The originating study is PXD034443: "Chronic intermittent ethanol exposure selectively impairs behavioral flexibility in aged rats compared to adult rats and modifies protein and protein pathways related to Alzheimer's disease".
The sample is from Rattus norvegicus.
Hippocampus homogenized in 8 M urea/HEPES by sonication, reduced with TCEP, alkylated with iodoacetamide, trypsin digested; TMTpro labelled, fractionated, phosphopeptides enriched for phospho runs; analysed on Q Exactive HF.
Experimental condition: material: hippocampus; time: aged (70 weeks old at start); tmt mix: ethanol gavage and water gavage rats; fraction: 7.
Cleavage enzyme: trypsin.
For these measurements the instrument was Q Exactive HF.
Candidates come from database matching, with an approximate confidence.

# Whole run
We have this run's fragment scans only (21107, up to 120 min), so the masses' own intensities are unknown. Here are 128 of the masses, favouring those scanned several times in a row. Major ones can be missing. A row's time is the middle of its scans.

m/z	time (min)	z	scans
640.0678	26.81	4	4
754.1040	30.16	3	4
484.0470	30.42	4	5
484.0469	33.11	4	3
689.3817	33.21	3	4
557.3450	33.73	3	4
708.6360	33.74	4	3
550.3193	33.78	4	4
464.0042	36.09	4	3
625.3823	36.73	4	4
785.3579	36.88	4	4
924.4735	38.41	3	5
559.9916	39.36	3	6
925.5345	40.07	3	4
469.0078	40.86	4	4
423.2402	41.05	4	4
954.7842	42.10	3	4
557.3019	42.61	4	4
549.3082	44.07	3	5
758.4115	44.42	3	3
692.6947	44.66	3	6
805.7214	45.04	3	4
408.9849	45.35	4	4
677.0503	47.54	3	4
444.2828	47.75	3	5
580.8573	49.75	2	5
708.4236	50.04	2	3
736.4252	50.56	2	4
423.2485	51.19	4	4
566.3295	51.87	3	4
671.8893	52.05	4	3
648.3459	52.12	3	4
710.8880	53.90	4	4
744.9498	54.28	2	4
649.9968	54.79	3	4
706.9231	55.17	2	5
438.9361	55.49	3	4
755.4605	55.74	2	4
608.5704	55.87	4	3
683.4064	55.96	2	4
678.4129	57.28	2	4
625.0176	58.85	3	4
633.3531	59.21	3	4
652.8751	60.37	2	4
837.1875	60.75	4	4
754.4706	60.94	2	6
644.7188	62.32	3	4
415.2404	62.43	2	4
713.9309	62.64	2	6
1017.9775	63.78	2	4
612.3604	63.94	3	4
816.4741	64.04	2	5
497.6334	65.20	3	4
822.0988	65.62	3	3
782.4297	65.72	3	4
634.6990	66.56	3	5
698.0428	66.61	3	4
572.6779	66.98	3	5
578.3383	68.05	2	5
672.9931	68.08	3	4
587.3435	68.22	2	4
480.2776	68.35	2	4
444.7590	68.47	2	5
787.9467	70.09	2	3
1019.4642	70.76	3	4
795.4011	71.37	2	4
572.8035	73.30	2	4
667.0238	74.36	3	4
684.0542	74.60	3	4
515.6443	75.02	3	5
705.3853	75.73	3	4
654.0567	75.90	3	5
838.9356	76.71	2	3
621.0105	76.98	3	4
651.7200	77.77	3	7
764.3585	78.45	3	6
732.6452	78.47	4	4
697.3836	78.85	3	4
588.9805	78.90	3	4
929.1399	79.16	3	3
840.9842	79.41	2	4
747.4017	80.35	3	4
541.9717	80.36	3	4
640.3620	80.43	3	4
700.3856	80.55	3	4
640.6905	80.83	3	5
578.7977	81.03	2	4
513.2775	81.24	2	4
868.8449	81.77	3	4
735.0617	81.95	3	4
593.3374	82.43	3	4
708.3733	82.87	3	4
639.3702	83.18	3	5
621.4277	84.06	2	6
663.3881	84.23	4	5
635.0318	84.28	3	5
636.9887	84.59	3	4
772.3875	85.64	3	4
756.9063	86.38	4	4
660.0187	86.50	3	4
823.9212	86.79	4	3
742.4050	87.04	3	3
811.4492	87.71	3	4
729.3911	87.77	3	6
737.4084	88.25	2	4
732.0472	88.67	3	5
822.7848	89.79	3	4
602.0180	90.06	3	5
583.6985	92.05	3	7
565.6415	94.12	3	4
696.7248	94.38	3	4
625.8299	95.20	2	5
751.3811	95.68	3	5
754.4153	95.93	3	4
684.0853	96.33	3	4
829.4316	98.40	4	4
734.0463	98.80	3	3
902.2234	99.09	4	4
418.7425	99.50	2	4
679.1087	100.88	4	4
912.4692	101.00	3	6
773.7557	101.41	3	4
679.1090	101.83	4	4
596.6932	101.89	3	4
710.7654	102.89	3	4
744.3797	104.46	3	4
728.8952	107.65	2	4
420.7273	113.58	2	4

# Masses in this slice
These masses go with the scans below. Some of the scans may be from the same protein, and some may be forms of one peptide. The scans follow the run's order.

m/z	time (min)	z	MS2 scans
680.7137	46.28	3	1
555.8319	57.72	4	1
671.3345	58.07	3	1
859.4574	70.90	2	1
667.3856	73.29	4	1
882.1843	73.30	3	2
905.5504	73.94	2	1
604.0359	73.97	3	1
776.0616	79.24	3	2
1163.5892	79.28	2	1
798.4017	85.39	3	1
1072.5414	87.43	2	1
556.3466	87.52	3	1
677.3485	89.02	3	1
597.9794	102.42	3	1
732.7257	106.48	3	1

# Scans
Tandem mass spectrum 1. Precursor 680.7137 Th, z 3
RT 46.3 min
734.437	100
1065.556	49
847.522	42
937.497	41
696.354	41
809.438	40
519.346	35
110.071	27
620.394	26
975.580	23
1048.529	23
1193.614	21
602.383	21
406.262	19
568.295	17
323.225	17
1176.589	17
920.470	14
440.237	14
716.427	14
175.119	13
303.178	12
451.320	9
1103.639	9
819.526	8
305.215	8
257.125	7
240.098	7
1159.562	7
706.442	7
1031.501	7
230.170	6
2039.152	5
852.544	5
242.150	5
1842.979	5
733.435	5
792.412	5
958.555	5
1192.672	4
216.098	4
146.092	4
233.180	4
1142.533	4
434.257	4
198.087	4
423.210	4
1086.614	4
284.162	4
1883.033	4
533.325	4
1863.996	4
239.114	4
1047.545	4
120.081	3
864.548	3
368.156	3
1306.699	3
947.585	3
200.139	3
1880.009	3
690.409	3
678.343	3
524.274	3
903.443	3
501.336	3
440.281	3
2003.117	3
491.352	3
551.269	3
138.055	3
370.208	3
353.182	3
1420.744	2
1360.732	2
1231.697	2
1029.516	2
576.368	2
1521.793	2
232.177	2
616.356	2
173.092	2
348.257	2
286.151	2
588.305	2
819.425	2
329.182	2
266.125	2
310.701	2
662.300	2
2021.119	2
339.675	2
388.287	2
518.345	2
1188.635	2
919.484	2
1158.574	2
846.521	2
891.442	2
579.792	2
Best match: [+304.2071]-TITNLQQQIQQHQR
Reliability: 99%
Competing matches: -
Ions assigned:
175.119 y1
303.178 y2
440.237 y3
568.295 y4
696.354 y5
809.438 y6
937.497 y7
1065.556 y8
1193.614 y9
1306.699 y10
1420.744 y11
1521.793 y12
406.262 b1
519.346 b2
620.394 b3
734.437 b4
847.522 b5
975.580 b6
1103.639 b7
1231.697 b8
286.151 y2-NH3
423.210 y3-NH3
551.269 y4-NH3
792.412 y6-NH3
920.470 y7-NH3
1048.529 y8-NH3
1176.589 y9-NH3
501.336 b2-H2O
602.383 b3-H2O
716.427 b4-H2O
958.555 b6-NH3
1086.614 b7-NH3
491.352 a2
706.442 a4
819.526 a5
947.585 a6
198.087 TN-H2O internal
216.098 TN internal
242.150 LQ internal
257.125 QQ internal
266.125 QH internal
329.182 ITN internal
370.208 LQQ internal
110.071 immonium H
305.215 cleaved tag

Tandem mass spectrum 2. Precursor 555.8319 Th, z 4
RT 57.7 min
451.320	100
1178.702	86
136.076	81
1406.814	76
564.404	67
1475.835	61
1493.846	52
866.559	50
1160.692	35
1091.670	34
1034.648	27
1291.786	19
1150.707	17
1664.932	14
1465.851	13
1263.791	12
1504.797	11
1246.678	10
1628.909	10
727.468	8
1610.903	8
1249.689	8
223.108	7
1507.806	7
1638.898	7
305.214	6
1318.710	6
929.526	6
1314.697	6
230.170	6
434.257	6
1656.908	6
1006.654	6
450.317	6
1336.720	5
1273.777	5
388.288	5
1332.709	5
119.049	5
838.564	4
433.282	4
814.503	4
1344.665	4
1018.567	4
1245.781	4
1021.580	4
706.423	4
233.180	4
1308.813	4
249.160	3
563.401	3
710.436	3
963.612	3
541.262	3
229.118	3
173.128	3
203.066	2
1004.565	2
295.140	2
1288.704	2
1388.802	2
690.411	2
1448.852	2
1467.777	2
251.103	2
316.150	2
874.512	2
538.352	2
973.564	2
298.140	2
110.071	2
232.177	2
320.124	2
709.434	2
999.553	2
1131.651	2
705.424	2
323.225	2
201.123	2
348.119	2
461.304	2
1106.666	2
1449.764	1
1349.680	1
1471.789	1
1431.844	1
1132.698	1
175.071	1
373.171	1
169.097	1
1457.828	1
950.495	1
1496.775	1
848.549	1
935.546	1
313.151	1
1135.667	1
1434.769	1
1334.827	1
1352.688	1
Best match: [+304.2071]-EK[+304.2071]PAGSIDSYLK[+304.2071]
Reliability: 99%
Competing matches: -
Ions assigned:
451.320 y1
564.404 y2
727.468 y3
814.503 y4
929.526 y5
434.257 b1
866.559 b2
963.612 b3
1034.648 b4
1091.670 b5
1178.702 b6
1291.786 b7
1406.814 b8
1493.846 b9
1656.908 b10
710.436 y3-NH3
848.549 b2-H2O
1160.692 b6-H2O
1273.777 b7-H2O
1388.802 b8-H2O
1475.835 b9-H2O
1638.898 b10-H2O
838.564 a2
1006.654 a4
1150.707 a6
1263.791 a7
1465.851 a9
1628.909 a10
169.097 PA internal
173.128 SI-CO internal
175.071 DS-CO internal
201.123 SI internal
203.066 DS internal
223.108 SY-CO internal
229.118 ID internal
251.103 SY internal
298.140 SID-H2O internal
313.151 PAGS internal
316.150 SID internal
373.171 GSID internal
541.262 PAGSID internal
136.076 immonium Y
305.214 cleaved tag

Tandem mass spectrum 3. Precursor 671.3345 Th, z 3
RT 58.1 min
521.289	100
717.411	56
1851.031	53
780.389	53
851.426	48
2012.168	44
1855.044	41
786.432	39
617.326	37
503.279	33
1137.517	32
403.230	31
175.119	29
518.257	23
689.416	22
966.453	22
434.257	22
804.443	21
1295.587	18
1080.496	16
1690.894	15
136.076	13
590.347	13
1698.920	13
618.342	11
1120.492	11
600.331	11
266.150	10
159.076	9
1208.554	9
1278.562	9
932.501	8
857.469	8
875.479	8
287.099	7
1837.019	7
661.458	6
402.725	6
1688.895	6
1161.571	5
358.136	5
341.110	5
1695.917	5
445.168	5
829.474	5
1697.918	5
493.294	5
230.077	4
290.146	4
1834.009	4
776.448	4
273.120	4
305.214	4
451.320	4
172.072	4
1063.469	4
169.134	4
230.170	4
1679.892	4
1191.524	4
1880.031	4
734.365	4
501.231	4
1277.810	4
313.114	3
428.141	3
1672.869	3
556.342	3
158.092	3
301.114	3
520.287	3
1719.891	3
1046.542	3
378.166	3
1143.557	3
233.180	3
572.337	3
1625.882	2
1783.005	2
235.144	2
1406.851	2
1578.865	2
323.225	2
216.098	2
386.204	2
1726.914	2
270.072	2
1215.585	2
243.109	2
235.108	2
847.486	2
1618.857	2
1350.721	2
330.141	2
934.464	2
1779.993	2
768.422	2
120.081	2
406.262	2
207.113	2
Best match: [+304.2071]-ESPVSAGNDAYVDLDR
Reliability: 99%
Competing matches: -
Ions assigned:
175.119 y1
290.146 y2
403.230 y3
518.257 y4
617.326 y5
780.389 y6
851.426 y7
966.453 y8
1080.496 y9
1137.517 y10
1208.554 y11
1295.587 y12
434.257 b1
521.289 b2
618.342 b3
717.411 b4
804.443 b5
875.479 b6
932.501 b7
1046.542 b8
1161.571 b9
158.092 y1-NH3
273.120 y2-NH3
386.204 y3-NH3
501.231 y4-NH3
1063.469 y9-NH3
1120.492 y10-NH3
1191.524 y11-NH3
1278.562 y12-NH3
503.279 b2-H2O
600.331 b3-H2O
786.432 b5-H2O
857.469 b6-H2O
1143.557 b9-H2O
1215.585 b10-NH3
406.262 a1
493.294 a2
590.347 a3
689.416 a4
776.448 a5
847.486 a6
159.076 SA internal
172.072 GN internal
207.113 AY-CO internal
216.098 SAG internal
230.077 ND internal
235.108 AY internal
243.109 AGN internal
287.099 GND internal
301.114 NDA internal
330.141 SAGN internal
358.136 AGND internal
378.166 YVD internal
136.076 immonium Y
305.214 cleaved tag

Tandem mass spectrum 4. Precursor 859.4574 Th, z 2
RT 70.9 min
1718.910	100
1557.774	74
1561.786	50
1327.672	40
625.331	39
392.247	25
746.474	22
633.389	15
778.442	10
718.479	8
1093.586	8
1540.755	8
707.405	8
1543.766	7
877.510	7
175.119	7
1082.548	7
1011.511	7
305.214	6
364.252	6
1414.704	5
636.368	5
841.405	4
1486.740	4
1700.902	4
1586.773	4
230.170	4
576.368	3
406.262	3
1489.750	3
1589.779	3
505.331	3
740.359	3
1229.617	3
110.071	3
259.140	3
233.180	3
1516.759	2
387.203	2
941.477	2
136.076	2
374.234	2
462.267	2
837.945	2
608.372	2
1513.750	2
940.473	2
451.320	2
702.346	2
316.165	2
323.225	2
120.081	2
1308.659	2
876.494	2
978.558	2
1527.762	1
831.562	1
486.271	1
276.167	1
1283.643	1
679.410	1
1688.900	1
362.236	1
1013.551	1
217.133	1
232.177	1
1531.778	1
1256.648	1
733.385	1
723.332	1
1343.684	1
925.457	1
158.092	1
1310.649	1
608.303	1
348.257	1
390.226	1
Best match: [+304.2071]-SPFAAVTDYSVTR
Reliability: 99%
Competing matches: -
Ions assigned:
175.119 y1
276.167 y2
462.267 y4
625.331 y5
740.359 y6
841.405 y7
940.473 y8
1011.511 y9
1082.548 y10
1229.617 y11
392.247 b1
636.368 b3
707.405 b4
778.442 b5
877.510 b6
978.558 b7
1093.586 b8
1256.648 b9
1343.684 b10
158.092 y1-NH3
259.140 y2-NH3
608.303 y5-NH3
723.332 y6-NH3
1308.659 y12-H2O
364.252 a1
608.372 a3
679.410 a4
316.165 PFA internal
387.203 PFAA internal
486.271 PFAAV internal
120.081 immonium F
136.076 immonium Y
305.214 cleaved tag
941.477 y8 isotope

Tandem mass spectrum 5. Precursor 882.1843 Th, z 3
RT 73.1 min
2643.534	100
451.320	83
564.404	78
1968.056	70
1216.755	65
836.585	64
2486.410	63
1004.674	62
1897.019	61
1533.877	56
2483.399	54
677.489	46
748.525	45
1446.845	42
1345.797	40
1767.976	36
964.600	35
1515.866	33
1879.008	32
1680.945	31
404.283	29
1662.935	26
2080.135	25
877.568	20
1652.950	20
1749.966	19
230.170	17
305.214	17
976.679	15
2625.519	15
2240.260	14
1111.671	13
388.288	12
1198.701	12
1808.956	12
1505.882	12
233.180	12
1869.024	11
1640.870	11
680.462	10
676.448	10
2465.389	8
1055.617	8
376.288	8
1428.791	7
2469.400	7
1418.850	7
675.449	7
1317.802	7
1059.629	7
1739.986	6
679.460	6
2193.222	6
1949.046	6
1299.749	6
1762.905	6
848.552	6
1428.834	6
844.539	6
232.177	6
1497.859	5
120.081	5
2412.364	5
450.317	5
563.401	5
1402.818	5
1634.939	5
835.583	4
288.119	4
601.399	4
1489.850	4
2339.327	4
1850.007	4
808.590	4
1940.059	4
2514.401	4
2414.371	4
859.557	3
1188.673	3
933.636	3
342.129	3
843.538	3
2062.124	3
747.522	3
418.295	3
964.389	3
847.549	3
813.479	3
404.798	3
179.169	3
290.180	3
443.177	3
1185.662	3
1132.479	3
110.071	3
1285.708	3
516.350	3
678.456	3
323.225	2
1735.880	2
Best match: [+304.2071]-VK[+304.2071]PAPDETSFSEALLK[+304.2071]
Reliability: 99%
Competing matches: -
Ions assigned:
451.320 y1
564.404 y2
677.489 y3
748.525 y4
877.568 y5
964.600 y6
1111.671 y7
1198.701 y8
1299.749 y9
1428.791 y10
1640.870 y12
1808.956 y14
404.283 b1
836.585 b2
933.636 b3
1004.674 b4
1216.755 b6
1345.797 b7
1446.845 b8
1533.877 b9
1680.945 b10
1767.976 b11
1897.019 b12
1968.056 b13
859.557 y5-H2O
1428.834 b8-H2O
1515.866 b9-H2O
1662.935 b10-H2O
1749.966 b11-H2O
1879.008 b12-H2O
376.288 a1
808.590 a2
976.679 a4
1317.802 a7
1418.850 a8
1505.882 a9
1652.950 a10
1739.986 a11
1869.024 a12
1940.059 a13
288.119 SEA internal
342.129 PDE internal
443.177 PDET internal
601.399 K[+304.2071]PA internal
120.081 immonium F
305.214 cleaved tag

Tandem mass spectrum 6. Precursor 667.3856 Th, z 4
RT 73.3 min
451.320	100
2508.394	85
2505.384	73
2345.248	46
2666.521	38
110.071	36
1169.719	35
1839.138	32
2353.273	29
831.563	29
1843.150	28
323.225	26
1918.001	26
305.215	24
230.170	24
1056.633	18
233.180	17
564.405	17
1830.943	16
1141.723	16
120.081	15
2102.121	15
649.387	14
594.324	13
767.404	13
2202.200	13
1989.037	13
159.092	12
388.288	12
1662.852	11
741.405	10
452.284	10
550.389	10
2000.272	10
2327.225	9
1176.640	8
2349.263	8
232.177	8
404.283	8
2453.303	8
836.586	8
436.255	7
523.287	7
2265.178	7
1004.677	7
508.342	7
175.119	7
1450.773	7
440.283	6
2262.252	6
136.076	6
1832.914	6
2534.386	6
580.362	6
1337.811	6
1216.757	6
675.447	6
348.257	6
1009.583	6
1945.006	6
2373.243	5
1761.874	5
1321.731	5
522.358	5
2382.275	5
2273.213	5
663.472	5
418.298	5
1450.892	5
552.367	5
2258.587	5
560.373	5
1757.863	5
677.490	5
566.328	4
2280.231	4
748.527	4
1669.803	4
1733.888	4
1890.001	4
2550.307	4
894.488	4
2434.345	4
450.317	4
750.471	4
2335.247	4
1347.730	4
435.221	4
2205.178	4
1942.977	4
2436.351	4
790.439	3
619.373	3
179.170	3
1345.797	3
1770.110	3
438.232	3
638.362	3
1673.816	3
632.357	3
Relative to scan 5, this peptide measures about 21.98 Da heavier. Shared peaks include that scan's b2, b4, b6, b7, y1, y2, y3 and y4. Shifted by that mass: that scan's y9 to 1321.731, y10 to 1450.773, y12 to 1662.852, y14 to 1830.943.
Best match: [+304.2071]-VK[+304.2071]PAPDETSFSEALLK[+304.2071] with a sodium ion in place of a proton (+21.982 Da) (unlocalised)
Reliability: 90%
Competing matches: -
Ions assigned:
451.320 y1
564.405 y2
677.490 y3
748.527 y4
1321.731 y9
1450.773 y10
1662.852 y12
1733.888 y13
1830.943 y14
404.283 b1
836.586 b2
1004.677 b4
1216.757 b6
1345.797 b7
2666.521 p
120.081 immonium F
305.215 cleaved tag

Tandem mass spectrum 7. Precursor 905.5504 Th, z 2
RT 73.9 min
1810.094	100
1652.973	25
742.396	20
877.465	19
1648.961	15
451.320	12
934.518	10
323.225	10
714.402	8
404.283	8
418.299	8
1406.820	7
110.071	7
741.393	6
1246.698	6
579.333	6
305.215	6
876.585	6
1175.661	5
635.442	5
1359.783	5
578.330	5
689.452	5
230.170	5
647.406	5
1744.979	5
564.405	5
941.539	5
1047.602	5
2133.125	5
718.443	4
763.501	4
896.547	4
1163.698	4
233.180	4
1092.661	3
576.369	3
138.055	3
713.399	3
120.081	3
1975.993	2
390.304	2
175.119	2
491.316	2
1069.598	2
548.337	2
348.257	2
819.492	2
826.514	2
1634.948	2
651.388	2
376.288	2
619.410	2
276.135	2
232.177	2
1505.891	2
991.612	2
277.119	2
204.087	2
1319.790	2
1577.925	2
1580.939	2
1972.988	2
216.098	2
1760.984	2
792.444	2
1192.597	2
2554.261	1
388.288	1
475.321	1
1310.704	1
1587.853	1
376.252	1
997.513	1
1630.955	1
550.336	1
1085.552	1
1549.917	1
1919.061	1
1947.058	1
Best match: [+304.2071]-VSGVATDIQALK[+304.2071]
Reliability: 99%
Competing matches: -
Ions assigned:
451.320 y1
564.405 y2
635.442 y3
763.501 y4
876.585 y5
991.612 y6
1092.661 y7
1163.698 y8
1319.790 y10
1406.820 y11
404.283 b1
491.316 b2
548.337 b3
647.406 b4
718.443 b5
819.492 b6
934.518 b7
1047.602 b8
1175.661 b9
1246.698 b10
1359.783 b11
651.388 y10-H2O++
376.288 a1
619.410 a4
896.547 p-H2O++
1810.094 p
305.215 cleaved tag

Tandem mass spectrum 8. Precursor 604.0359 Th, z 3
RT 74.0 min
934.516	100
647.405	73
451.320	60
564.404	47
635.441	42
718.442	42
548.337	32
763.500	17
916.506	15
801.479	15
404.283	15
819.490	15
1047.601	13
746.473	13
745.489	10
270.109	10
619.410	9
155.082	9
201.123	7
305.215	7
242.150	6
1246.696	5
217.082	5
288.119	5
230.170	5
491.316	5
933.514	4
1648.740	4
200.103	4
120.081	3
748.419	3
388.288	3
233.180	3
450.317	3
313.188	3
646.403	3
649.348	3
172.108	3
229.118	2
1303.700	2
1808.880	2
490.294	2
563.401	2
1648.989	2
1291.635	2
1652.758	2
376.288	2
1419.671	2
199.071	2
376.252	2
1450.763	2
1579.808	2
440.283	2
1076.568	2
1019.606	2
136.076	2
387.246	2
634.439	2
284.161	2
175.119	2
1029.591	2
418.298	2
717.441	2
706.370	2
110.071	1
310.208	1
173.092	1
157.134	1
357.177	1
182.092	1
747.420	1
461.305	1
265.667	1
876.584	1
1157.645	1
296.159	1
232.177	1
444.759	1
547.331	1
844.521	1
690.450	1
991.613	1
Same neutral mass as scan 7, in a different charge state and at about the same time. Recurring here: scan 7's b8, b10, y1, y2, y3, y4, y5 and y6.
Best match: [+304.2071]-VSGVATDIQALK[+304.2071]
Reliability: 99%
Competing matches: -
Ions assigned:
451.320 y1
564.404 y2
635.441 y3
763.500 y4
876.584 y5
991.613 y6
404.283 b1
491.316 b2
548.337 b3
647.405 b4
718.442 b5
819.490 b6
934.516 b7
1047.601 b8
1246.696 b10
745.489 y4-H2O
746.473 y4-NH3
801.479 b6-H2O
916.506 b7-H2O
1029.591 b8-H2O
1157.645 b9-H2O
376.288 a1
619.410 a4
690.450 a5
1019.606 a8
155.082 AT-H2O internal
172.108 QA-CO internal
173.092 AT internal
199.071 TD-H2O internal
200.103 QA internal
201.123 DI-CO internal
217.082 TD internal
229.118 DI internal
242.150 IQ internal
270.109 ATD-H2O internal
288.119 ATD internal
313.188 IQA internal
357.177 DIQ internal
305.215 cleaved tag

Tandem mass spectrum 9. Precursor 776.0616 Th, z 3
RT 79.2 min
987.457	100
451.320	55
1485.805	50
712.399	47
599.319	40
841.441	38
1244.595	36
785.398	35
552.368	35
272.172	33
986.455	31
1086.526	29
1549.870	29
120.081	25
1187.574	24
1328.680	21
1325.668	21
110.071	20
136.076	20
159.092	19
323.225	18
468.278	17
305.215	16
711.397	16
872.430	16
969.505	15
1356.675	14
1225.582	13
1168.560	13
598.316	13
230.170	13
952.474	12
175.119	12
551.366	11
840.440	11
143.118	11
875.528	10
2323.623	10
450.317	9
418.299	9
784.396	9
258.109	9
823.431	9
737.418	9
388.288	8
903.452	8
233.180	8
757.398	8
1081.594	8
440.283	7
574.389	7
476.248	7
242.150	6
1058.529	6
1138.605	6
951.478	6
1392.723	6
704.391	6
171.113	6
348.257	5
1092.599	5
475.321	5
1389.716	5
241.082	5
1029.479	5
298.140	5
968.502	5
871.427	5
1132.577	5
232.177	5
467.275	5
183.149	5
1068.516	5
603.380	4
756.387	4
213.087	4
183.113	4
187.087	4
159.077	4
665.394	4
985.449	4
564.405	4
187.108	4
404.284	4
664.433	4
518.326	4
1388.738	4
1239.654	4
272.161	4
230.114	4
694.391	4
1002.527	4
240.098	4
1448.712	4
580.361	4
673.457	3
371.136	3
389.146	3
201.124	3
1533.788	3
Best match: [+304.2071]-YMWSDVTGLQEC[+57.0215]TK[+304.2071]
Reliability: 99%
Competing matches: -
Ions assigned:
451.320 y1
552.368 y2
712.399 y3
841.441 y4
969.505 y5
468.278 b1
599.319 b2
785.398 b3
872.430 b4
987.457 b5
1086.526 b6
1187.574 b7
1244.595 b8
694.391 y3-H2O
823.431 y4-H2O
952.474 y5-NH3
476.248 y5-H2O++
1068.516 b6-H2O
440.283 a1
757.398 a3
1058.529 a6
143.118 GL-CO internal
159.077 TG internal
171.113 GL internal
183.113 VT-H2O internal
201.124 VT internal
230.114 QE-CO internal
240.098 QE-H2O internal
242.150 LQ internal
258.109 QE internal
272.161 TGL internal
371.136 WSD-H2O internal
389.146 WSD internal
136.076 immonium Y
159.092 immonium W
305.215 cleaved tag

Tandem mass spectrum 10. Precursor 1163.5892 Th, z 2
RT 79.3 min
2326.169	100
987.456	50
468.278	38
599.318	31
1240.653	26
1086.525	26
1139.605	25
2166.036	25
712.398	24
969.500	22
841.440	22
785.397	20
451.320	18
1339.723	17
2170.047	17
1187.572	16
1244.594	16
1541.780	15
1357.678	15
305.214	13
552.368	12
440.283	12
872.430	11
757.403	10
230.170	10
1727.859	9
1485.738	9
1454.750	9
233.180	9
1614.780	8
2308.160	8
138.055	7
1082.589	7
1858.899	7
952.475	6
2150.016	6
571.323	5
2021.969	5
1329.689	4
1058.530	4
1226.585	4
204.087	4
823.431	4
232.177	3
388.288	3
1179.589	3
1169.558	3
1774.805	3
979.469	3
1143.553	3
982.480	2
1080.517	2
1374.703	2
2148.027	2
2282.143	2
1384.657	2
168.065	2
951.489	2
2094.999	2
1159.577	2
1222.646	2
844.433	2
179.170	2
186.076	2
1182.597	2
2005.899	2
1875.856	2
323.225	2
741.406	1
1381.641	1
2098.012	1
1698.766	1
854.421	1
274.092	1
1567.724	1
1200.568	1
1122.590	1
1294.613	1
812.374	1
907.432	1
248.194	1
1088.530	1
The same neutral mass as scan 9, at another charge and at about the same time. Shared peaks include scan 9's b6, b7, b8, y1, y2, y3, y4 and y5.
Best match: [+304.2071]-YMWSDVTGLQEC[+57.0215]TK[+304.2071]
Reliability: 99%
Competing matches: -
Ions assigned:
451.320 y1
552.368 y2
712.398 y3
841.440 y4
969.500 y5
1082.589 y6
1139.605 y7
1240.653 y8
1339.723 y9
1454.750 y10
1541.780 y11
1727.859 y12
1858.899 y13
468.278 b1
599.318 b2
785.397 b3
872.430 b4
987.456 b5
1086.525 b6
1187.572 b7
1244.594 b8
1357.678 b9
1485.738 b10
1614.780 b11
1774.805 b12
1875.856 b13
823.431 y4-H2O
951.489 y5-H2O
952.475 y5-NH3
1222.646 y8-H2O
854.421 b4-H2O
1169.558 b7-H2O
1226.585 b8-H2O
440.283 a1
571.323 a2
757.403 a3
844.433 a4
1058.530 a6
1159.577 a7
1329.689 a9
2326.169 p
305.214 cleaved tag

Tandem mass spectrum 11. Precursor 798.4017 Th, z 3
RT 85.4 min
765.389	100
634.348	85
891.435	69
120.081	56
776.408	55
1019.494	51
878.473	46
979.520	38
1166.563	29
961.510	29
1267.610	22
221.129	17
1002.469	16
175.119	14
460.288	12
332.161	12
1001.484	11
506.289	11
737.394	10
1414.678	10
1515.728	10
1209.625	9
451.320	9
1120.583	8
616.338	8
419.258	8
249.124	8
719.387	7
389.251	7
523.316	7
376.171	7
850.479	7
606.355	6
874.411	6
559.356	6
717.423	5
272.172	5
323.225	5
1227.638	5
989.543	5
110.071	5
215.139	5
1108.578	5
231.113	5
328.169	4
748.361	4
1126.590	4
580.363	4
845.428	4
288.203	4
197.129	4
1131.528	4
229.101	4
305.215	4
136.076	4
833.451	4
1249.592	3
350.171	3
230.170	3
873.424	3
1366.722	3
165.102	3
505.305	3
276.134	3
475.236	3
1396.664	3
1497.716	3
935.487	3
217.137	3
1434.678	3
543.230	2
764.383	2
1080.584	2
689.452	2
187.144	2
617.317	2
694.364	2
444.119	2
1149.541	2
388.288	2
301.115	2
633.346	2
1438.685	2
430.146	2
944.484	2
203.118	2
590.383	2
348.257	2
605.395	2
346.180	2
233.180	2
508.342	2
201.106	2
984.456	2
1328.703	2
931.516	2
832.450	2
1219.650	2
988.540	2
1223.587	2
Best match: [+304.2071]-NSQMITFTFQN[+0.9840]GC[+57.0215]VATLR
Reliability: 99%
Competing matches: -
Ions assigned:
175.119 y1
288.203 y2
389.251 y3
460.288 y4
559.356 y5
719.387 y6
776.408 y7
891.435 y8
1019.494 y9
1166.563 y10
1267.610 y11
1414.678 y12
1515.728 y13
419.258 b1
506.289 b2
634.348 b3
765.389 b4
878.473 b5
979.520 b6
1126.590 b7
1227.638 b8
873.424 y8-H2O
874.411 y8-NH3
1001.484 y9-H2O
1002.469 y9-NH3
1149.541 y10-NH3
1249.592 y11-H2O
1396.664 y12-H2O
1497.716 y13-H2O
616.338 b3-H2O
617.317 b3-NH3
748.361 b4-NH3
961.510 b6-H2O
1108.578 b7-H2O
1209.625 b8-H2O
606.355 a3
737.394 a4
850.479 a5
187.144 IT-CO internal
197.129 IT-H2O internal
215.139 IT internal
221.129 TF-CO internal
231.113 TF-H2O internal
249.124 TF internal
276.134 FQ internal
301.115 QN[+0.9840]G internal
328.169 MIT-H2O internal
332.161 TFT-H2O internal
346.180 MIT internal
350.171 TFT internal
120.081 immonium F
305.215 cleaved tag

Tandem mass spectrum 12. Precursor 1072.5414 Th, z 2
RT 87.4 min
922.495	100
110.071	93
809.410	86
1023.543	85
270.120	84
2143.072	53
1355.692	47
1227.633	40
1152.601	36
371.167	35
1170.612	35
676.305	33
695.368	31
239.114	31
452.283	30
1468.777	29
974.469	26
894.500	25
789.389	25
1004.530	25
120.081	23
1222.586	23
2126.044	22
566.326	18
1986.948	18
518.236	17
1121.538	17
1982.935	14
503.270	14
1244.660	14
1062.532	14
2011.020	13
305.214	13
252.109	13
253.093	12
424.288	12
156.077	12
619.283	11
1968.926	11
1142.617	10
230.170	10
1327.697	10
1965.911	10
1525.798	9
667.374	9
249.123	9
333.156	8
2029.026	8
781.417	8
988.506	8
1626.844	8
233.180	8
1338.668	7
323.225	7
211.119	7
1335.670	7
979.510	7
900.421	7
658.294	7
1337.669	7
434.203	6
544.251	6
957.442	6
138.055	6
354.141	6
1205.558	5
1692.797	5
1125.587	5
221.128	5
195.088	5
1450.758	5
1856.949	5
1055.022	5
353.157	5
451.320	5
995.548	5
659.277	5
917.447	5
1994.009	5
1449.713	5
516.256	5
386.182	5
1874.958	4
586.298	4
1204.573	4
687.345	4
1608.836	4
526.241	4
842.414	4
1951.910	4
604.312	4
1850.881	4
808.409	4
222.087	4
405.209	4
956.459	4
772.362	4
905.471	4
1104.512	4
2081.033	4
Best match: [+304.2071]-FNENITFGQLGTFTHN
Reliability: 99%
Competing matches: -
Ions assigned:
270.120 y2
371.167 y3
518.236 y4
619.283 y5
676.305 y6
789.389 y7
917.447 y8
974.469 y9
1121.538 y10
1222.586 y11
1335.670 y12
1449.713 y13
1692.797 y15
452.283 b1
566.326 b2
695.368 b3
809.410 b4
922.495 b5
1023.543 b6
1170.612 b7
1227.633 b8
1355.692 b9
1468.777 b10
1525.798 b11
1626.844 b12
1874.958 b14
252.109 y2-H2O
253.093 y2-NH3
353.157 y3-H2O
354.141 y3-NH3
658.294 y6-H2O
659.277 y6-NH3
772.362 y7-NH3
900.421 y8-NH3
956.459 y9-H2O
957.442 y9-NH3
1104.512 y10-NH3
1204.573 y11-H2O
1205.558 y11-NH3
905.471 b5-NH3
1152.601 b7-H2O
1338.668 b9-NH3
1450.758 b10-H2O
1608.836 b12-H2O
1856.949 b14-H2O
1994.009 b15-H2O
424.288 a1
667.374 a3
781.417 a4
894.500 a5
995.548 a6
1142.617 a7
1327.697 a9
211.119 TH-CO internal
221.128 TF-CO internal
239.114 TH internal
249.123 TF internal
333.156 FGQ internal
386.182 FTH internal
434.203 TFGQ internal
110.071 immonium H
120.081 immonium F
305.214 cleaved tag

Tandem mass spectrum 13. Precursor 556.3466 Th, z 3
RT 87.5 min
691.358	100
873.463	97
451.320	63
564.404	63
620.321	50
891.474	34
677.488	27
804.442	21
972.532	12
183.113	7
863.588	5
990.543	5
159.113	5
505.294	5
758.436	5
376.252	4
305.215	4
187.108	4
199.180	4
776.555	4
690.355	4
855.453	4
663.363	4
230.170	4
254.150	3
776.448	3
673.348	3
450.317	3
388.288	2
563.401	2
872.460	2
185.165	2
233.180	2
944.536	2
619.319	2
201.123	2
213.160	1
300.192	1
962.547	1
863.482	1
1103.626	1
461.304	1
Best match: [+304.2071]-AEDAISVLLK[+304.2071]
Reliability: 99%
Competing matches: -
Ions assigned:
451.320 y1
564.404 y2
677.488 y3
776.555 y4
863.588 y5
376.252 b1
505.294 b2
620.321 b3
691.358 b4
804.442 b5
891.474 b6
990.543 b7
1103.626 b8
673.348 b4-H2O
873.463 b6-H2O
972.532 b7-H2O
663.363 a4
776.448 a5
863.482 a6
962.547 a7
159.113 SV-CO internal
183.113 IS-H2O internal
185.165 VL-CO internal
187.108 SV internal
201.123 IS internal
213.160 VL internal
300.192 ISV internal
305.215 cleaved tag

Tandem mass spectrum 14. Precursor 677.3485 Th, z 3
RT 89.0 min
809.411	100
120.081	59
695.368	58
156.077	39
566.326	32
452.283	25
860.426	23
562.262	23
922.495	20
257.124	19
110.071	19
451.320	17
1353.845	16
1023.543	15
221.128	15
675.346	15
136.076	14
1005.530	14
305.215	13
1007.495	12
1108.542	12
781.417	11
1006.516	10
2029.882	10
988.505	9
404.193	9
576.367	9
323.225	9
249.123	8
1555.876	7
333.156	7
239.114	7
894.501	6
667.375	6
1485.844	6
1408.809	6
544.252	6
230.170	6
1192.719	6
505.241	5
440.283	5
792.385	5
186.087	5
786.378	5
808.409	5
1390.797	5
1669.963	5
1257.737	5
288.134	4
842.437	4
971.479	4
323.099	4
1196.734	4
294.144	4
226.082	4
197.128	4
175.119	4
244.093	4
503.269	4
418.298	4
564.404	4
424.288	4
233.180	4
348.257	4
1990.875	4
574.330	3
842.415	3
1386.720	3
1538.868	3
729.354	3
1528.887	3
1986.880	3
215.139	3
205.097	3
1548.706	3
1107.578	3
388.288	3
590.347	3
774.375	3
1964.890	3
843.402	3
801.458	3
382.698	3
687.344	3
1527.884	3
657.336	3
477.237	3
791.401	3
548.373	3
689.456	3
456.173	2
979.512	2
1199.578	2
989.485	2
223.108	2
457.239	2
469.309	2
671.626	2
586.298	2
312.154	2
Relative to scan 12, the neutral mass is about 114.04 Da lighter. The peaks in common include that scan's b1, b2, b3, b4, b5 and b6. Moved by the same mass: scan 12's y2 to 156.077 (y1 here), y3 to 257.124 (y2 here), y4 to 404.193 (y3 here), y5 to 505.241 (y4 here), y6 to 562.262 (y5 here).
Best match: [+304.2071]-FNENITFGQLGTFTH
Reliability: 99%
Competing matches: -
Ions assigned:
156.077 y1
257.124 y2
404.193 y3
505.241 y4
562.262 y5
675.346 y6
860.426 y8
1007.495 y9
1108.542 y10
452.283 b1
566.326 b2
695.368 b3
809.411 b4
922.495 b5
1023.543 b6
239.114 y2-H2O
544.252 y5-H2O
657.336 y6-H2O
786.378 y7-NH3
842.415 y8-H2O
843.402 y8-NH3
989.485 y9-H2O
791.401 b4-H2O
792.385 b4-NH3
1005.530 b6-H2O
1006.516 b6-NH3
424.288 a1
667.375 a3
781.417 a4
894.501 a5
186.087 GQ internal
197.128 IT-H2O internal
205.097 FG internal
215.139 IT internal
221.128 TF-CO internal
226.082 NE-H2O internal
244.093 NE internal
249.123 TF internal
333.156 FGQ internal
110.071 immonium H
120.081 immonium F
305.215 cleaved tag

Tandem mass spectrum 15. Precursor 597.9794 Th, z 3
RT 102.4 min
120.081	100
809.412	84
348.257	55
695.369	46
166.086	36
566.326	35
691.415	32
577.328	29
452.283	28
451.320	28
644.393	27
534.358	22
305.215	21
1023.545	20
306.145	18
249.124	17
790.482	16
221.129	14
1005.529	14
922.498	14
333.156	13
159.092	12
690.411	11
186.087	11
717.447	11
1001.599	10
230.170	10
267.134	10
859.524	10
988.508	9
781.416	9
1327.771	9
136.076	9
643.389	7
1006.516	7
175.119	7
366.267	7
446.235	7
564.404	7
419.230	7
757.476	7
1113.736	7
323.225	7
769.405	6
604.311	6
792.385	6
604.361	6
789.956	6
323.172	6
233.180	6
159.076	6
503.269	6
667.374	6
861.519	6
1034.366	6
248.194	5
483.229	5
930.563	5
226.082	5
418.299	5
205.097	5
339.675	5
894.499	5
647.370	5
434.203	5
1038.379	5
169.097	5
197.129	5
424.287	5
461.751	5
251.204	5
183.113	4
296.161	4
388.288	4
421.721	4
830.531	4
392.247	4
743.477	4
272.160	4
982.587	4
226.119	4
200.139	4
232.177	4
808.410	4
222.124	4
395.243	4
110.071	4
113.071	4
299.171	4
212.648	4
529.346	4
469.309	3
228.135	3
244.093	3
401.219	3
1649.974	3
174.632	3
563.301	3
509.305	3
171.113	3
Against scan 14, the neutral mass is about 238.11 Da lighter. Recurring here: scan 14's b1, b2, b3, b4, b5 and b6. Shifted by that mass: that scan's y3 to 166.086 (y1 here), y4 to 267.134 (y2 here).
Best match: [+304.2071]-FNENITFGQLGTF
Reliability: 99%
Competing matches: -
Ions assigned:
166.086 y1
267.134 y2
452.283 b1
566.326 b2
695.369 b3
809.412 b4
922.498 b5
1023.545 b6
249.124 y2-H2O
306.145 y3-H2O
419.230 y4-H2O
604.311 y6-H2O
792.385 b4-NH3
1005.529 b6-H2O
1006.516 b6-NH3
424.287 a1
667.374 a3
781.416 a4
894.499 a5
159.076 GT internal
171.113 LG internal
186.087 GQ internal
200.139 NI-CO internal
205.097 FG internal
226.082 NE-H2O internal
228.135 NI internal
244.093 NE internal
272.160 LGT internal
299.171 GQL internal
333.156 FGQ internal
434.203 TFGQ internal
120.081 immonium F
305.215 cleaved tag

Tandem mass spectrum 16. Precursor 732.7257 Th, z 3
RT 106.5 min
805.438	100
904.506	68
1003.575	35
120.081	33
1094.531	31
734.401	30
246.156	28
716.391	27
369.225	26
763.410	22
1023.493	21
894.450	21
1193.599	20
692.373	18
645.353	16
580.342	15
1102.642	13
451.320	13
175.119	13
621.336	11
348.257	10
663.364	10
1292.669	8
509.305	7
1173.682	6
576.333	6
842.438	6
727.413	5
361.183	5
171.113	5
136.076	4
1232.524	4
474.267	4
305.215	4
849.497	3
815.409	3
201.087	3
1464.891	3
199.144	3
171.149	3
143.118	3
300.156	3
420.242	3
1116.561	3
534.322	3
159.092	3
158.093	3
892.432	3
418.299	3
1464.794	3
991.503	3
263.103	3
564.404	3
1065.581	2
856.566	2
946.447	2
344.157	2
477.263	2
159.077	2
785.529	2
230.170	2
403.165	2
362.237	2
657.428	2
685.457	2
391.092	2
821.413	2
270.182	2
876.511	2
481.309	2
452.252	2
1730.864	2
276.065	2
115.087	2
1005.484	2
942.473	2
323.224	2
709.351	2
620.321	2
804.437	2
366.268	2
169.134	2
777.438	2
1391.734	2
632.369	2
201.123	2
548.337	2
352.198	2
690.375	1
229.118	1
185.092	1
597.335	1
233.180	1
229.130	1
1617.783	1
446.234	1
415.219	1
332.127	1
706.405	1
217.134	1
Best match: [+304.2071]-DGVSAAVVVAEMAAFLDAR
Reliability: 99%
Competing matches: -
Ions assigned:
175.119 y1
246.156 y2
361.183 y3
474.267 y4
621.336 y5
692.373 y6
763.410 y7
894.450 y8
1023.493 y9
1094.531 y10
1193.599 y11
1292.669 y12
1391.734 y13
420.242 b1
477.263 b2
576.333 b3
663.364 b4
734.401 b5
805.438 b6
904.506 b7
1003.575 b8
1102.642 b9
1173.682 b10
158.093 y1-NH3
229.130 y2-NH3
344.157 y3-NH3
1005.484 y9-H2O
645.353 b4-H2O
716.391 b5-H2O
548.337 a3
706.405 a5
777.438 a6
876.511 a7
143.118 AV-CO internal
159.077 SA internal
171.113 AV internal
171.149 VV-CO internal
199.144 VV internal
201.087 AE internal
201.123 LD-CO internal
229.118 LD internal
270.182 AVV internal
300.156 VAE internal
332.127 AEM internal
403.165 AEMA internal
120.081 immonium F
305.215 cleaved tag

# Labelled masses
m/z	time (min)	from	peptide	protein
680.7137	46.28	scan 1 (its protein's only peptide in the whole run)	[+304.2071]-TITNLQQQIQQHQR	Tnrc6c (rests on one peptide)
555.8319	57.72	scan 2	[+304.2071]-EK[+304.2071]PAGSIDSYLK[+304.2071]	SBF1/SBF2 domain-containing protein (A6IZL7)
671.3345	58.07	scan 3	[+304.2071]-ESPVSAGNDAYVDLDR	Hook3
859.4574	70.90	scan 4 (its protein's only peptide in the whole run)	[+304.2071]-SPFAAVTDYSVTR	Cnksr2 (rests on one peptide)
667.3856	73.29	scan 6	[+304.2071]-VK[+304.2071]PAPDETSFSEALLK[+304.2071] with a sodium ion in place of a proton (+21.982 Da) (unlocalised)	Ilf2
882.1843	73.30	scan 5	[+304.2071]-VK[+304.2071]PAPDETSFSEALLK[+304.2071]	Ilf2
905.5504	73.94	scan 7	[+304.2071]-VSGVATDIQALK[+304.2071]	Bcr
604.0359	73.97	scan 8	[+304.2071]-VSGVATDIQALK[+304.2071]	Bcr
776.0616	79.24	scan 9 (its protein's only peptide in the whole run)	[+304.2071]-YMWSDVTGLQEC[+57.0215]TK[+304.2071]	Tecpr1 (rests on one peptide)
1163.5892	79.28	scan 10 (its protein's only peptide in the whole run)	[+304.2071]-YMWSDVTGLQEC[+57.0215]TK[+304.2071]	Tecpr1 (rests on one peptide)
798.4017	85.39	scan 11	[+304.2071]-NSQMITFTFQN[+0.9840]GC[+57.0215]VATLR	Pgm2l1
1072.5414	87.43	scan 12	[+304.2071]-FNENITFGQLGTFTHN	SBF1/SBF2 domain-containing protein (A6IZL7)
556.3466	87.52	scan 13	[+304.2071]-AEDAISVLLK[+304.2071]	Hook3
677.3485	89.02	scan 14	[+304.2071]-FNENITFGQLGTFTH	SBF1/SBF2 domain-containing protein (A6IZL7)
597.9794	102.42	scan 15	[+304.2071]-FNENITFGQLGTF	SBF1/SBF2 domain-containing protein (A6IZL7)
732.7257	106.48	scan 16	[+304.2071]-DGVSAAVVVAEMAAFLDAR	Pgm2l1

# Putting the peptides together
- Scans 2, 12, 14 and 15: 4 peptides of SBF1/SBF2 domain-containing protein (6430548M08Rikl, A6IZL7). These scans cover residues 203-214 and 350-365 of its 407 residues.
- Scans 3 and 13: 2 peptides of Hook microtubule-tethering protein 3 (Hook3, A0A8I6AQA0). These scans cover residues 161-176 and 538-547 of its 720 residues.
- Scans 11 and 16: 2 peptides of RCG40012, isoform CRA_a (Pgm2l1, A6I6M0). These scans cover residues 448-466 and 550-567 of its 621 residues.